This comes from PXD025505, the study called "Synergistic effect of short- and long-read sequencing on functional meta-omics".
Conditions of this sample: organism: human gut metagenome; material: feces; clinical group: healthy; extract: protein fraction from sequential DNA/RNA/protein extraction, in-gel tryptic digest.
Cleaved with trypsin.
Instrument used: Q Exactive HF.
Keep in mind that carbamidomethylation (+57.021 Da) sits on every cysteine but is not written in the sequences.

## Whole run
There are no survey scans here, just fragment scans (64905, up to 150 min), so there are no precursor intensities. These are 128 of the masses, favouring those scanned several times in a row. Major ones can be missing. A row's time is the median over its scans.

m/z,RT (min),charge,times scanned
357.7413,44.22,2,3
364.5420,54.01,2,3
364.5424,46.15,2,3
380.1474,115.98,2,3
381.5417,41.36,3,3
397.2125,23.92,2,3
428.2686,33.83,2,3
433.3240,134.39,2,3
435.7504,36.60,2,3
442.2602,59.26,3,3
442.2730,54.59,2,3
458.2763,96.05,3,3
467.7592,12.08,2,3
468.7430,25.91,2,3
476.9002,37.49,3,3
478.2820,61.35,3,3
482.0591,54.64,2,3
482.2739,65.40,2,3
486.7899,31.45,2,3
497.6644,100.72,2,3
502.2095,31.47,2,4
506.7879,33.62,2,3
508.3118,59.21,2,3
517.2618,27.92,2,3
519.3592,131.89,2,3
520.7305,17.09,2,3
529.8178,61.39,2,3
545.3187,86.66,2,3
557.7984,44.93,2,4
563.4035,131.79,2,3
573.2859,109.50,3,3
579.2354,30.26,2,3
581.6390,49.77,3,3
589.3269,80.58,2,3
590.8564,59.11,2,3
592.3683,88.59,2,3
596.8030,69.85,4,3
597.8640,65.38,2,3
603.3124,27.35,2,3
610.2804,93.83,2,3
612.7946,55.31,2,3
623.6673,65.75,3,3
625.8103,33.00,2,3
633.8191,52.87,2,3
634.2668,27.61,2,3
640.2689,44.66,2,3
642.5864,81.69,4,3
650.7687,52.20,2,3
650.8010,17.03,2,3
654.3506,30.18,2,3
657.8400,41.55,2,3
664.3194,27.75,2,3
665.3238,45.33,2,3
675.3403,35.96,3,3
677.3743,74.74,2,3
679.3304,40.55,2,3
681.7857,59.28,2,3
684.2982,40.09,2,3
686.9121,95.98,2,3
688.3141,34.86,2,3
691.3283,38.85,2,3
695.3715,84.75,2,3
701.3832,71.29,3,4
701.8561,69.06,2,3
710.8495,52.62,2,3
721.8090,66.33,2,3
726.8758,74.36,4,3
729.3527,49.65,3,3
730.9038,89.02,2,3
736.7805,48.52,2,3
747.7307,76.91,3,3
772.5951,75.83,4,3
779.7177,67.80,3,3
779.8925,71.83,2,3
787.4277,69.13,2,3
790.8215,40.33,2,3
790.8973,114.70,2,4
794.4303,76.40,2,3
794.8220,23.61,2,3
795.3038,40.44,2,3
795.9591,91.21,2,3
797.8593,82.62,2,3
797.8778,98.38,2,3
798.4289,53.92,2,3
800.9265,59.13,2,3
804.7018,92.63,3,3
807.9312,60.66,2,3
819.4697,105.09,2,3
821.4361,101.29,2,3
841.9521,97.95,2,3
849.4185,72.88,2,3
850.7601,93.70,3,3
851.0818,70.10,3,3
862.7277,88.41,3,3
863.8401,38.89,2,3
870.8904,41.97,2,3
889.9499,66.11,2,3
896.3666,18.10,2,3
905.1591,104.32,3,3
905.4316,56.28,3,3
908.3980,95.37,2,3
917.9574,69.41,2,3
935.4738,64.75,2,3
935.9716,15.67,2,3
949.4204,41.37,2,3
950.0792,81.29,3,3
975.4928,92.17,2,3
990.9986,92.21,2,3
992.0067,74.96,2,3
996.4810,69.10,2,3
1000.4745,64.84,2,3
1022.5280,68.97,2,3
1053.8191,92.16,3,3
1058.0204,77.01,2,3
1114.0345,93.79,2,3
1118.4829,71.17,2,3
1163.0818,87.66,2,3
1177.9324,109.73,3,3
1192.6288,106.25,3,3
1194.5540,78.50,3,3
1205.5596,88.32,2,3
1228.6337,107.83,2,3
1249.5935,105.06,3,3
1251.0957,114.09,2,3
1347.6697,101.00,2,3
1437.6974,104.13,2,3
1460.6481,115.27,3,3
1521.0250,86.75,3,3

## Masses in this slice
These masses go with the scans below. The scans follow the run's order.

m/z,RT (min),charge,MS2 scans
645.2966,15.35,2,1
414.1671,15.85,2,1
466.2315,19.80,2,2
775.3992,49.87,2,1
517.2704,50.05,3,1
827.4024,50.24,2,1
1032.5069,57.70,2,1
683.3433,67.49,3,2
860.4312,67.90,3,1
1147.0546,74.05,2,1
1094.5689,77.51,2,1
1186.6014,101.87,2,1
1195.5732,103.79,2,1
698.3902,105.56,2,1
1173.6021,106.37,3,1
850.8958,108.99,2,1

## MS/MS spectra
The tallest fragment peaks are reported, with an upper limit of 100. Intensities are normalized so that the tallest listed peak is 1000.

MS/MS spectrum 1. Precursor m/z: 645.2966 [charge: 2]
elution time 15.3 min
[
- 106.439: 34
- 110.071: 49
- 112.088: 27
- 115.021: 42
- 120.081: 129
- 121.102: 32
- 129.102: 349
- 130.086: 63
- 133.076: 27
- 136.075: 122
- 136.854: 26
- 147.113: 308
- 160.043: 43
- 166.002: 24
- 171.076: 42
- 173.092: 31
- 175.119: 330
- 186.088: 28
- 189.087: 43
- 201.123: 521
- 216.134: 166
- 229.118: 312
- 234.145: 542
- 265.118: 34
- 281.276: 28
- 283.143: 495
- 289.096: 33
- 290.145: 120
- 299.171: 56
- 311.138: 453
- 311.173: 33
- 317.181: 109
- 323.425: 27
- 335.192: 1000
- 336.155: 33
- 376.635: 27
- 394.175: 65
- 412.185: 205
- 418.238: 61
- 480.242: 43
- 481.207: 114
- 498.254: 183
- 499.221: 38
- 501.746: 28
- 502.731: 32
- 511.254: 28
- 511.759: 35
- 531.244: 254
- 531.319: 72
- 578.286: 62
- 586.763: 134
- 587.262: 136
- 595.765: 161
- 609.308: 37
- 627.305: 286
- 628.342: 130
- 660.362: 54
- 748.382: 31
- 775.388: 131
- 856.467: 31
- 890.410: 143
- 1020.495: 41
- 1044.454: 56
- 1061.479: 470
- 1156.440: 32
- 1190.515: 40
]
Peak annotations: 175.119 [y1], 290.145 [y2], 418.238 [y3], 531.319 [y4], 660.362 [y5], 775.388 [y6], 890.410 [y7], 502.731 [y8 2+], 1061.479 [y9], 531.244 [y9 2+], 1190.515 [y10], 595.765 [y10 2+], 229.118 [b2], 1044.454 [y9-NH3], 586.763 [y10-H2O 2+], 587.262 [y10-NH3 2+], 201.123 [a2], 112.088 [imm R-NH3]
Shortlist:
  VEGNDDEIKDR | 0.90

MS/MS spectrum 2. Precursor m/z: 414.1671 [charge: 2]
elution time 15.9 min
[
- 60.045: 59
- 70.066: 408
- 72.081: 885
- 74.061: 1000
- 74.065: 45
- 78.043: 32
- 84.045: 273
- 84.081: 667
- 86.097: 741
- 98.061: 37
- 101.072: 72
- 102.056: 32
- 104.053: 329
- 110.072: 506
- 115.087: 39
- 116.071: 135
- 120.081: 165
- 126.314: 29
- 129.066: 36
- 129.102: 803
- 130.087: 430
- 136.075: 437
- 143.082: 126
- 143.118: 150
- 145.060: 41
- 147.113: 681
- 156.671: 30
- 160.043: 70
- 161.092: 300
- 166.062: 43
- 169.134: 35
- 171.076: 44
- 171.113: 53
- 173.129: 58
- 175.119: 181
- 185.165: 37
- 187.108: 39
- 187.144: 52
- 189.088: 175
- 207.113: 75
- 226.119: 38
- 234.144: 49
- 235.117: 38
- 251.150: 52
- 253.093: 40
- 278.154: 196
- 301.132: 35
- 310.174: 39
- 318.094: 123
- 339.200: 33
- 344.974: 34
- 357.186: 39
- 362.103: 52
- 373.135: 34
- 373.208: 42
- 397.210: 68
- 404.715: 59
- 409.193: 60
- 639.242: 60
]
Peak annotations: 147.113 [y1], 278.154 [y2], 409.193 [y3], 639.242 [y5], 189.088 [b2], 129.102 [y1-H2O], 130.087 [y1-NH3], 171.076 [b2-H2O], 74.061 [a1], 161.092 [a2], 318.094 [int(SDD)], 362.103 [int(DDM)], 60.045 [imm S], 84.081 [imm K-NH3], 104.053 [imm M]
Shortlist:
  TSDDMMK | 0.90

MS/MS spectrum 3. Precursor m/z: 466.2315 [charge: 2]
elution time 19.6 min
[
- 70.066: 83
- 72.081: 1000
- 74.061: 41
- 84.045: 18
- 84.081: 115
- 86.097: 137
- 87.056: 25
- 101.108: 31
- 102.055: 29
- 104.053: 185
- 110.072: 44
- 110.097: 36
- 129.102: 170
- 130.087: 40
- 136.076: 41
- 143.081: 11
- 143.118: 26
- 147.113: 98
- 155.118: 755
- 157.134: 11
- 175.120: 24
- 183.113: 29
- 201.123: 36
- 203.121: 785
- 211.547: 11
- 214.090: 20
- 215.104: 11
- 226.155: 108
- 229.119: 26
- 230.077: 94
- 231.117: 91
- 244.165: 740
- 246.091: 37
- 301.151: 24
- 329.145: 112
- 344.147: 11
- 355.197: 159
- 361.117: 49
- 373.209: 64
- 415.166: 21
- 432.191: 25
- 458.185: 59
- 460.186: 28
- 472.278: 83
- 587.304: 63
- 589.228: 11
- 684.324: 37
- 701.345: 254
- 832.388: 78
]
Peak annotations: 147.113 [y1], 244.165 [y2], 373.209 [y3], 472.278 [y4], 587.304 [y5], 701.345 [y6], 832.388 [y7], 231.117 [b2], 460.186 [b4], 129.102 [y1-H2O], 130.087 [y1-NH3], 226.155 [y2-H2O], 355.197 [y3-H2O], 684.324 [y6-NH3], 203.121 [a2], 432.191 [a4], 201.123 [int(VE-CO)], 215.104 [int(DV)], 229.119 [int(VE)], 230.077 [int(ND)], 246.091 [int(MN)], 329.145 [int(NDV)], 344.147 [int(DVE)], 361.117 [int(MND)], 458.185 [int(NDVE)], 70.066 [imm P], 72.081 [imm V], 84.045 [imm E-H2O], 84.081 [imm K-NH3], 87.056 [imm N], 101.108 [imm K], 102.055 [imm E], 104.053 [imm M]
Shortlist:
  VMNDVEPK | 0.99

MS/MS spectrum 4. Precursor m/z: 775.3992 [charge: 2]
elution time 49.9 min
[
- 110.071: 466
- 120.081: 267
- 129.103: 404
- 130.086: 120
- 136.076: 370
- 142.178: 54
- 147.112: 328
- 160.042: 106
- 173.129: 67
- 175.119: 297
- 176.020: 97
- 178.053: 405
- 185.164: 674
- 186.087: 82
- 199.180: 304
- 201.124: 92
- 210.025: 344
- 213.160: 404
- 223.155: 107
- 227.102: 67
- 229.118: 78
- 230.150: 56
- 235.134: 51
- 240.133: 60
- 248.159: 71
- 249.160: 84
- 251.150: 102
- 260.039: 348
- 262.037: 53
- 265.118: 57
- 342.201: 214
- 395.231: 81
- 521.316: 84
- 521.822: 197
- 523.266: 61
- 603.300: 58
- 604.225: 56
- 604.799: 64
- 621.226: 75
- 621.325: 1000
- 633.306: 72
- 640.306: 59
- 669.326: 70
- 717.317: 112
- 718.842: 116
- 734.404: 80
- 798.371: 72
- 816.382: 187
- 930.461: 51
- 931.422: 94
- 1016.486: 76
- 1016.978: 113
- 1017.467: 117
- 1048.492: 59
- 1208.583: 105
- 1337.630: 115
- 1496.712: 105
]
Peak annotations: 147.112 [y1], 248.159 [y2], 395.231 [y3], 621.325 [y5], 734.404 [y6], 523.266 [y9 2+], 1208.583 [y10], 604.799 [y10 2+], 1337.630 [y11], 669.326 [y11 2+], 213.160 [b2], 342.201 [b3], 816.382 [b7], 129.103 [y1-H2O], 130.086 [y1-NH3], 230.150 [y2-H2O], 798.371 [b7-H2O], 185.164 [a2], 201.124 [int(VE-CO)], 223.155 [int(HI-CO)], 227.102 [int(PE)], 229.118 [int(VE)], 251.150 [int(HI)], 110.071 [imm H], 120.081 [imm F], 136.076 [imm Y]
Shortlist:
  IVEYSSHIPEFTK | 0.99

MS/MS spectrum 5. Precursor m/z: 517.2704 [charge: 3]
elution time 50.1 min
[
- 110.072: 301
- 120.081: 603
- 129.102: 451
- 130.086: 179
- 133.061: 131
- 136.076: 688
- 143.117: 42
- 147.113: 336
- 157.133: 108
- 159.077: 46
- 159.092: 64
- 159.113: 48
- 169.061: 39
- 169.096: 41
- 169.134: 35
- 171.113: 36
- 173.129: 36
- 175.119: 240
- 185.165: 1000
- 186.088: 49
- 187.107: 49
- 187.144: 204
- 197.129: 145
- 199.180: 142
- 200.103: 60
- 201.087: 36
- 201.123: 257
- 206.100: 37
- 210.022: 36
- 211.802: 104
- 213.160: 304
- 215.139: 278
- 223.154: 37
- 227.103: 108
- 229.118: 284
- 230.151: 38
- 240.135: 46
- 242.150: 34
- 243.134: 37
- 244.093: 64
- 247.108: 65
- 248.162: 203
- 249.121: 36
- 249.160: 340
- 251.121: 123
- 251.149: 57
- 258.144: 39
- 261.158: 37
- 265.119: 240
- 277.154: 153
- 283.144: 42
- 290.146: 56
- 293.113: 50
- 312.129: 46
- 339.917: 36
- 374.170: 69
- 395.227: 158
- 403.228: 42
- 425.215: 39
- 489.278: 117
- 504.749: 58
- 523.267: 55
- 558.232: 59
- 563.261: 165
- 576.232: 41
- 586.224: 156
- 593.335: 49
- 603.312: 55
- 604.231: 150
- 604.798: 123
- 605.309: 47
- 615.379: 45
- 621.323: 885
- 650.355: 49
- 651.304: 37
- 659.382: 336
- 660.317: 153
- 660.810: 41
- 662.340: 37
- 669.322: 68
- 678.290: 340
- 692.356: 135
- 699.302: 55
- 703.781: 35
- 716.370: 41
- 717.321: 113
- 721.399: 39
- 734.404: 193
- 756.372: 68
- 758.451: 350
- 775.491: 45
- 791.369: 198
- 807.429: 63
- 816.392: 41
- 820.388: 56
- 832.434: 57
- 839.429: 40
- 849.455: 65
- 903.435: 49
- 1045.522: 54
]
The same neutral mass as scan 4, at another charge and at about the same time. Shared peaks include that scan's y1, y2, y3, y5, y6, y9 2+, y10 2+ and y11 2+.
Peak annotations: 147.113 [y1], 248.162 [y2], 395.227 [y3], 621.323 [y5], 734.404 [y6], 1045.522 [y9], 523.267 [y9 2+], 604.798 [y10 2+], 669.322 [y11 2+], 213.160 [b2], 816.392 [b7], 129.102 [y1-H2O], 130.086 [y1-NH3], 230.151 [y2-H2O], 603.312 [y5-H2O], 660.317 [y11-H2O 2+], 660.810 [y11-NH3 2+], 185.165 [a2], 201.123 [int(VE-CO)], 223.154 [int(HI-CO)], 227.103 [int(PE)], 229.118 [int(VE)], 249.121 [int(FT)], 251.149 [int(HI)], 265.119 [int(EY-CO)], 293.113 [int(EY)], 312.129 [int(SSH)], 374.170 [int(PEF)], 425.215 [int(SSHI)], 110.072 [imm H], 120.081 [imm F], 136.076 [imm Y]
Shortlist:
  IVEYSSHIPEFTK | 0.99

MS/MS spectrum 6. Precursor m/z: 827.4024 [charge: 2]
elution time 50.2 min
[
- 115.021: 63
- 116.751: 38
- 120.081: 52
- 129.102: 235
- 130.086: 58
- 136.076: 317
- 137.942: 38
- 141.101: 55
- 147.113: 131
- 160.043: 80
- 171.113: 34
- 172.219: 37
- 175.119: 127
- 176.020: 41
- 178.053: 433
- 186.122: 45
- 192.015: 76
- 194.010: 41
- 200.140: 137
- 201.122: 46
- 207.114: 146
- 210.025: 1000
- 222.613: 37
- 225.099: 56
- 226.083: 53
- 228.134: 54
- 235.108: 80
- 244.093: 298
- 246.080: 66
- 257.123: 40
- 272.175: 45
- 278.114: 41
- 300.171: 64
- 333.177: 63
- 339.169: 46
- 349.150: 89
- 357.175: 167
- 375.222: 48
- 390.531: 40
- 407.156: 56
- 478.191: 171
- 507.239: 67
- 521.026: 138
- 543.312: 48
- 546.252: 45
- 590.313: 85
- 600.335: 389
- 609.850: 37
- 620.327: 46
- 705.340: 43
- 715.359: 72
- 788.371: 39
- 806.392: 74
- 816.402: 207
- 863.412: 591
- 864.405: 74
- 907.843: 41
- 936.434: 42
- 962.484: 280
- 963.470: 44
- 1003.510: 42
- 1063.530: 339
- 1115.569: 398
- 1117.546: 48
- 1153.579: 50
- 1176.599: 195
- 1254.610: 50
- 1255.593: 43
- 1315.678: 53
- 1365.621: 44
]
Peak annotations: 147.113 [y1], 375.222 [y3], 590.313 [y5], 705.340 [y6], 806.392 [y7], 863.412 [y8], 962.484 [y9], 1063.530 [y10], 1176.599 [y11], 235.108 [b2], 349.150 [b3], 478.191 [b4], 129.102 [y1-H2O], 130.086 [y1-NH3], 788.371 [y7-H2O], 207.114 [a2], 357.175 [int(NEL)], 407.156 [int(YNE)], 136.076 [imm Y]
Shortlist:
  AYNELTVGTDNTDLK | 0.99

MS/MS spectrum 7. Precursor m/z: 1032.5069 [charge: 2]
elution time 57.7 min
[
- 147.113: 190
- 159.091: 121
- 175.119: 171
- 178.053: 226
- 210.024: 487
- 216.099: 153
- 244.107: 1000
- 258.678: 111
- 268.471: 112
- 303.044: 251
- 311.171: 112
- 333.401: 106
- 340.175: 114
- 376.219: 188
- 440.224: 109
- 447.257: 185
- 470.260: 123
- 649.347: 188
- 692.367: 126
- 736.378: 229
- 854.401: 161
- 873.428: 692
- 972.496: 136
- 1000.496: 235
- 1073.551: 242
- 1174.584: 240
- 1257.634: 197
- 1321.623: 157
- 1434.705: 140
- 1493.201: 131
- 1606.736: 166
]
Peak annotations: 147.113 [y1], 376.219 [y3], 447.257 [y4], 649.347 [y6], 736.378 [y7], 873.428 [y8], 972.496 [y9], 1073.551 [y10], 1174.584 [y11], 1321.623 [y12], 1434.705 [y13], 1606.736 [y15], 854.401 [y16 2+], 244.107 [b2], 1257.634 [y12-CH4SO], 440.224 [b4-H2O], 1000.496 [precursor-CH4SO 2+], 159.091 [imm W]
Shortlist:
  WGITDGLM(ox)TTVHSTTATQK | 0.99

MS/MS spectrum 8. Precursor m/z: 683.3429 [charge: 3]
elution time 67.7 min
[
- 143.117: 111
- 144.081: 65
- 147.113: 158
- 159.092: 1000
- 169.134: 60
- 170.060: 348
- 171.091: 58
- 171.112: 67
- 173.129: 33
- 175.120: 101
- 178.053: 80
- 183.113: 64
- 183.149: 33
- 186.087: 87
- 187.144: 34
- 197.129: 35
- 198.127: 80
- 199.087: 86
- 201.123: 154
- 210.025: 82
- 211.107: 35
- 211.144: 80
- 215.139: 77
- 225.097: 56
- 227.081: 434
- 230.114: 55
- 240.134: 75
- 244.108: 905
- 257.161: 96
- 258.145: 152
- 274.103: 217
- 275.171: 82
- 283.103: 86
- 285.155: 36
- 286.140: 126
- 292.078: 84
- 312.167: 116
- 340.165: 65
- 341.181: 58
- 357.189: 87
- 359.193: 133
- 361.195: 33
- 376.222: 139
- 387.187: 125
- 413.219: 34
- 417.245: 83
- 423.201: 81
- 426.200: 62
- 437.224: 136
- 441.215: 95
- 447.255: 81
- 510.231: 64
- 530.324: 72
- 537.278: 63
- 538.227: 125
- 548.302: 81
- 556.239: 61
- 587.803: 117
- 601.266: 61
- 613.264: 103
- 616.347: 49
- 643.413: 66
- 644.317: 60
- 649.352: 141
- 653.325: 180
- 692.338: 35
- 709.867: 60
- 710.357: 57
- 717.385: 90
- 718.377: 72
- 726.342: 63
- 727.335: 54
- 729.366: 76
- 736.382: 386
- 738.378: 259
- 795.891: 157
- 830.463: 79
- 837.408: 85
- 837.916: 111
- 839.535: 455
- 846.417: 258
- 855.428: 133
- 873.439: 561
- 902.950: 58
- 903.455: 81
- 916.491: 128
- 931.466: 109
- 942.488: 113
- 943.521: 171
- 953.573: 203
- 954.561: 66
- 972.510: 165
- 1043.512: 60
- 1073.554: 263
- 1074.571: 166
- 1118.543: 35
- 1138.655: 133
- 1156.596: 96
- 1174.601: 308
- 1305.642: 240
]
Compared with scan 7, the neutral mass is about 15.99 Da lighter. The peaks in common include scan 7's y3, y4, y6, y7, y8, y9, y10 and y11. Shifted by that mass, divided by the ion's charge: that scan's y12 to 1305.642, y16 2+ to 846.417.
Peak annotations: 147.113 [y1], 275.171 [y2], 376.222 [y3], 447.255 [y4], 548.302 [y5], 649.352 [y6], 736.382 [y7], 873.439 [y8], 437.224 [y8 2+], 972.510 [y9], 1073.554 [y10], 537.278 [y10 2+], 1174.601 [y11], 587.803 [y11 2+], 1305.642 [y12], 653.325 [y12 2+], 709.867 [y13 2+], 738.378 [y14 2+], 795.891 [y15 2+], 846.417 [y16 2+], 902.950 [y17 2+], 931.466 [y18 2+], 244.108 [b2], 357.189 [b3], 257.161 [y2-H2O], 258.145 [y2-NH3], 359.193 [y3-NH3], 718.377 [y7-H2O], 855.428 [y8-H2O], 1156.596 [y11-H2O], 644.317 [y12-H2O 2+], 729.366 [y14-H2O 2+], 837.408 [y16-H2O 2+], 143.117 [int(GI-CO)], 171.112 [int(GI)], 173.129 [int(TV-CO)], 183.113 [int(TV-H2O)], 187.144 [int(IT-CO)], 197.129 [int(IT-H2O)], 201.123 [int(TV)], 215.139 [int(IT)], 225.097 [int(HS)], 230.114 [int(TQ)], 274.103 [int(TDG)], 286.140 [int(DGL)], 387.187 [int(GITD)], 159.092 [imm W], 837.916 [y16-H2O 2+ iso1], 903.455 [y17 2+ iso1]
Shortlist:
  WGITDGLMTTVHSTTATQK | 0.99

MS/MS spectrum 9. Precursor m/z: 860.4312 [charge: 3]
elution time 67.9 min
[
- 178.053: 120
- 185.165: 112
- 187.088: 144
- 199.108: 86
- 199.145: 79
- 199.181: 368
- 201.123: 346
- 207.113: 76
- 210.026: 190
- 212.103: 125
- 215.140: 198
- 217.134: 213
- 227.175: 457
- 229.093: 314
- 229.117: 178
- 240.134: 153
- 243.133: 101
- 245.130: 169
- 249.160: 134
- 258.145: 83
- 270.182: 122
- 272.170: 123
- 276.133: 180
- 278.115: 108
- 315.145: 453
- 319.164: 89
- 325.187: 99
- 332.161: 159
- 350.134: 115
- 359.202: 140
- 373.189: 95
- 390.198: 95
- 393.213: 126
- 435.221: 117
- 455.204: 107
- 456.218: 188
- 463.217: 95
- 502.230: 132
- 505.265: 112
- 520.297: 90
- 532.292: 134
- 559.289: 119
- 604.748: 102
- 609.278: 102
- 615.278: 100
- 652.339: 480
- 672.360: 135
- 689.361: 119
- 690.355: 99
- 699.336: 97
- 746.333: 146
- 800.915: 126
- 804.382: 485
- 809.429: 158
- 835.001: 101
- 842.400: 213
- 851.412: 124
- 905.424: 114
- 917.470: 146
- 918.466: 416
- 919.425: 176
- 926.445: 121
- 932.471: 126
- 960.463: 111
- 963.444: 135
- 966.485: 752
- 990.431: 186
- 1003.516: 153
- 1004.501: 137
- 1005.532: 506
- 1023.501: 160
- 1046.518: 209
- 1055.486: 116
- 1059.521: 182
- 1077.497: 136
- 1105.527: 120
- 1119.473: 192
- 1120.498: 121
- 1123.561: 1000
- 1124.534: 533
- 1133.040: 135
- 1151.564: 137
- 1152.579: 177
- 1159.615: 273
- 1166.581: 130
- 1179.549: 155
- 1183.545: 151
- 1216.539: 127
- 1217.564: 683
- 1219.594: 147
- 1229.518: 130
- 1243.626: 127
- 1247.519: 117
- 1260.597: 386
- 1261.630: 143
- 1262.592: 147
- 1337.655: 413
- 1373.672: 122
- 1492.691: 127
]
Peak annotations: 319.164 [y3], 456.218 [y4], 652.339 [y6], 1123.561 [y10], 1260.597 [y11], 1373.672 [y12], 800.915 [y14 2+], 966.485 [y17 2+], 1023.501 [y18 2+], 315.145 [b3], 1077.497 [b10], 1105.527 [y10-H2O], 1059.521 [b10-H2O], 332.161 [int(PAY)]
Shortlist:
  GAWFANPAYVQIHPTCIPVHGDK as its M+1 isotope | 0.85
  GAWFAN(deam)PAYVQIHPTCIPVHGDK | 0.15
A deamidated peptide is hard to tell from a heavier isotope of the unmodified one.

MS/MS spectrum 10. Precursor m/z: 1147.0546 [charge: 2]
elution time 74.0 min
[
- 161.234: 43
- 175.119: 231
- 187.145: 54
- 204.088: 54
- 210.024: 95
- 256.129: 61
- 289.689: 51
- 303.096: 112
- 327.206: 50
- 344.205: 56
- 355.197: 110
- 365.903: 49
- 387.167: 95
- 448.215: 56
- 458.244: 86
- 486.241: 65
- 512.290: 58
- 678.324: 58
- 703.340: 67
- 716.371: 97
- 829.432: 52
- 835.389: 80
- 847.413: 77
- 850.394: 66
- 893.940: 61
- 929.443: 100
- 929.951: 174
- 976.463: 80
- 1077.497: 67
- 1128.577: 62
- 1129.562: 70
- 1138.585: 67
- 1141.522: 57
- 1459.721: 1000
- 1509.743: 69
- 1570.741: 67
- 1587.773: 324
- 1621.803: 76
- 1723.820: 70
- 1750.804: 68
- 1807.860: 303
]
Peak annotations: 175.119 [y1], 716.371 [y6], 847.413 [y7], 976.463 [y8], 1077.497 [y9], 1459.721 [y13], 1587.773 [y14], 1807.860 [y16], 387.167 [b4], 486.241 [b5], 1570.741 [y14-NH3], 458.244 [a5], 256.129 [int(PSA)], 355.197 [int(PSAV)]
Shortlist:
  MPSAVGYQPTLATEMGNLQER | 0.90

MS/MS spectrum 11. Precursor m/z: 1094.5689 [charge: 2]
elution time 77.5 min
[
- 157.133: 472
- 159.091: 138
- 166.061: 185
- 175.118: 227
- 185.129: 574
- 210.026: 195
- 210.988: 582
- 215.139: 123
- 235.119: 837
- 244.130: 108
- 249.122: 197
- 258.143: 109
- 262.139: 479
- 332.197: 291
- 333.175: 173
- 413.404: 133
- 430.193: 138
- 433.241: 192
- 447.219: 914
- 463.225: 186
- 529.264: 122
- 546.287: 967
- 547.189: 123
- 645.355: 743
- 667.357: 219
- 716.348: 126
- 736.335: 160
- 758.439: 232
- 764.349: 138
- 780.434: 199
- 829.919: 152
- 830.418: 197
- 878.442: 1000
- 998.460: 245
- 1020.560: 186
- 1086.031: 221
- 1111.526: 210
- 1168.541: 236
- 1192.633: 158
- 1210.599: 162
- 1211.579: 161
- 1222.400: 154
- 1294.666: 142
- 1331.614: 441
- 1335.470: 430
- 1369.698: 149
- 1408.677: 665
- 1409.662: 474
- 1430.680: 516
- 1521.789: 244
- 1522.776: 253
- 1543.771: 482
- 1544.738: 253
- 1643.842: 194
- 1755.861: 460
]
Peak annotations: 262.139 [y2], 333.175 [y3], 447.219 [y4], 546.287 [y5], 645.355 [y6], 758.439 [y7], 1020.560 [y9], 1192.633 [y11], 1408.677 [y13], 1521.789 [y14], 829.919 [y15 2+], 1755.861 [y16], 878.442 [y16 2+], 185.129 [b2], 332.197 [b3], 433.241 [b4], 667.357 [b6], 780.434 [b7], 1168.541 [b11], 1331.614 [b12], 1430.680 [b13], 1543.771 [b14], 244.130 [y2-H2O], 430.193 [y4-NH3], 529.264 [y5-NH3], 157.133 [a2], 235.119 [int(PH)], 249.122 [int(FT)], 463.225 [int(PHID)], 830.418 [y15 2+ iso1]
Shortlist:
  AIFTPHIDTGDYVIVVNADK | 0.99

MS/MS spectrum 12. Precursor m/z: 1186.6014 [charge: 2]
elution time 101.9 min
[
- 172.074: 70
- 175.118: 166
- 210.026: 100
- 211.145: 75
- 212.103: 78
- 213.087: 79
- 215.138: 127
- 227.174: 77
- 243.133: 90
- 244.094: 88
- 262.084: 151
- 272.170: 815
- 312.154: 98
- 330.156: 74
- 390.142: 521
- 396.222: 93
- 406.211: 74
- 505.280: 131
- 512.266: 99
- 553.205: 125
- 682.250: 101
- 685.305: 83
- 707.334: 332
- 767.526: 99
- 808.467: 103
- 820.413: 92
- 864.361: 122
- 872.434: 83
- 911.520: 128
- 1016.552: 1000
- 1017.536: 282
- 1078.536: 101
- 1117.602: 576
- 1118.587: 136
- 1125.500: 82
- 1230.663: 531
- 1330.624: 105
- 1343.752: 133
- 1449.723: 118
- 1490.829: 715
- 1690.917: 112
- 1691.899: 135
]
Peak annotations: 406.211 [y3], 505.280 [y4], 707.334 [y6], 820.413 [y7], 1016.552 [y9], 1117.602 [y10], 1230.663 [y11], 1343.752 [y12], 1490.829 [y13], 1690.917 [y15], 262.084 [b2], 390.142 [b3], 553.205 [b4], 682.250 [b5], 864.361 [b7-H2O], 1125.500 [b9-NH3], 215.138 [int(LT)], 227.174 [int(IL)], 512.266 [int(PVLSD)]
Shortlist:
  M(ox)NQYETVFILTPVLSDVQMK | 0.99

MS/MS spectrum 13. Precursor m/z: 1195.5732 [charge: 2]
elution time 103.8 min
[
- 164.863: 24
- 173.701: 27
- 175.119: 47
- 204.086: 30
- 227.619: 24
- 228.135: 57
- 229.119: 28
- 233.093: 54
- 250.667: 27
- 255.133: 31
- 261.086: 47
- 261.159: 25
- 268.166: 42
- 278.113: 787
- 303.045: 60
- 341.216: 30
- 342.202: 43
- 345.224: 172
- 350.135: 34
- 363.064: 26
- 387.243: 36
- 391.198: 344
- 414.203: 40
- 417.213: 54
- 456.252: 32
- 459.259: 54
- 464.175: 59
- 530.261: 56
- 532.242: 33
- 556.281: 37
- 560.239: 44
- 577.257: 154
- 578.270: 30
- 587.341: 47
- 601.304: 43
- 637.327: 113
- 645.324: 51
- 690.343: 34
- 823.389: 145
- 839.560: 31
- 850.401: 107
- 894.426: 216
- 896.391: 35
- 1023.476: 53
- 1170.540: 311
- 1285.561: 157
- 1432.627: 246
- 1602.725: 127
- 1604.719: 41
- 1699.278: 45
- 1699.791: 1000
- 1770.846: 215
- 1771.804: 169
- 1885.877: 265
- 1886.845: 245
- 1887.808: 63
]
Peak annotations: 175.119 [y1], 345.224 [y3], 637.327 [y5], 823.389 [y7], 894.426 [y8], 1023.476 [y9], 1170.540 [y10], 1285.561 [y11], 1432.627 [y12], 1602.725 [y14], 1699.791 [y15], 850.401 [y15 2+], 1770.846 [y16], 1885.877 [y17], 278.113 [b2], 391.198 [b3], 690.343 [b6], 456.252 [y4-H2O], 577.257 [y10-NH3 2+], 261.086 [b2-NH3], 601.304 [b5-H2O], 228.135 [int(NL)], 229.119 [int(ID)], 261.159 [int(LF)], 268.166 [int(PGL)], 341.216 [int(NLI)], 342.202 [int(LID)], 350.135 [int(GEY)], 530.261 [int(PGLFD)]
Shortlist:
  YNLIDAPGLFDFEAGEYEGIR as its M+1 isotope | 0.99

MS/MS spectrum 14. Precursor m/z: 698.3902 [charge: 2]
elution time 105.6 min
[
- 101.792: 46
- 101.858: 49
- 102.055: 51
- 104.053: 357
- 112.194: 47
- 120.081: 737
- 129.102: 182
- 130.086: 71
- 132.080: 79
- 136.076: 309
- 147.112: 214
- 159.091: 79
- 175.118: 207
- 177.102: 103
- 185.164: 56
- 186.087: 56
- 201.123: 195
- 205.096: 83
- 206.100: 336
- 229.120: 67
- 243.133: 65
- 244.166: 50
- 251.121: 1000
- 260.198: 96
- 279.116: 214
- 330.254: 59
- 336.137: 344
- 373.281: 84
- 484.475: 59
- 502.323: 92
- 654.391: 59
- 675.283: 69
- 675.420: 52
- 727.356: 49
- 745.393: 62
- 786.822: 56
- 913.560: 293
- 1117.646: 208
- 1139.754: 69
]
Peak annotations: 147.112 [y1], 260.198 [y2], 373.281 [y3], 502.323 [y4], 913.560 [y8], 1117.646 [y10], 279.116 [b2], 336.137 [b3], 129.102 [y1-H2O], 130.086 [y1-NH3], 251.121 [a2], 177.102 [int(FG-CO)], 186.087 [int(GQ)], 205.096 [int(FG)], 243.133 [int(IE)], 102.055 [imm E], 104.053 [imm M], 120.081 [imm F]
Shortlist:
  MFGFGQLIEILK | 0.99

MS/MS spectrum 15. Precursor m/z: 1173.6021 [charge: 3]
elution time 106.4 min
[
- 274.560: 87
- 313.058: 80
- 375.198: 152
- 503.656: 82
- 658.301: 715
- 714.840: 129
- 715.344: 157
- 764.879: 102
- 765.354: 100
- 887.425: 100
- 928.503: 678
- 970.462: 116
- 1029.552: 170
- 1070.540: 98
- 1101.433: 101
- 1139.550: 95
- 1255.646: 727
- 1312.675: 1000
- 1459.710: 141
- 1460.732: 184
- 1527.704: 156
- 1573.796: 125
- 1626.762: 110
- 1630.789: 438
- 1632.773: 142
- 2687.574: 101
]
Peak annotations: 375.198 [y3], 928.503 [y8], 1029.552 [y9], 1255.646 [y11], 1312.675 [y12], 1573.796 [y14], 1630.789 [y15], 658.301 [b12 2+], 714.840 [b13 2+], 715.344 [b13 2+ iso1]
Shortlist:
  ALEDVNKAECNALVVFLGNFGPETPETLIAER as its M+2 isotope | 0.90

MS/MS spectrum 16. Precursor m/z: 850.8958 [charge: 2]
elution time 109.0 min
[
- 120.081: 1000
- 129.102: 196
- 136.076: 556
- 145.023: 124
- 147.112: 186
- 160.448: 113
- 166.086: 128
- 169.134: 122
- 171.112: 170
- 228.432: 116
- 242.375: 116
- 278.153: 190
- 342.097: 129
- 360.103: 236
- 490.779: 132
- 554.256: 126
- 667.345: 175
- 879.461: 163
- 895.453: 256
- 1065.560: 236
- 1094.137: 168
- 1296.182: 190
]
Peak annotations: 147.112 [y1], 278.153 [y2], 554.256 [y4], 667.345 [y5], 895.453 [y7], 1065.560 [y9], 360.103 [b3], 129.102 [y1-H2O], 342.097 [b3-H2O], 171.112 [int(GI)], 120.081 [imm F]
Shortlist:
  EDDFQGIIDLFEMK as its M+1 isotope | 0.95

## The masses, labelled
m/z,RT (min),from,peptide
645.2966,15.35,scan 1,VEGNDDEIKDR
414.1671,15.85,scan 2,TSDDMMK
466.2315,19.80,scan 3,VMNDVEPK
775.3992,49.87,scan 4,IVEYSSHIPEFTK
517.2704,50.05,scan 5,IVEYSSHIPEFTK
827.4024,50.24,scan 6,AYNELTVGTDNTDLK
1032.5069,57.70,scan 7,WGITDGLM(ox)TTVHSTTATQK
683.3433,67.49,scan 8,WGITDGLMTTVHSTTATQK
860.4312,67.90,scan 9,GAWFANPAYVQIHPTCIPVHGDK as its M+1 isotope
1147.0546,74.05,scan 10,MPSAVGYQPTLATEMGNLQER
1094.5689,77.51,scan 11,AIFTPHIDTGDYVIVVNADK
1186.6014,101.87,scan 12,M(ox)NQYETVFILTPVLSDVQMK
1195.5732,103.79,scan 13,YNLIDAPGLFDFEAGEYEGIR as its M+1 isotope
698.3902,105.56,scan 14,MFGFGQLIEILK
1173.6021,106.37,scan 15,ALEDVNKAECNALVVFLGNFGPETPETLIAER as its M+2 isotope
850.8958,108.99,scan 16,EDDFQGIIDLFEMK as its M+1 isotope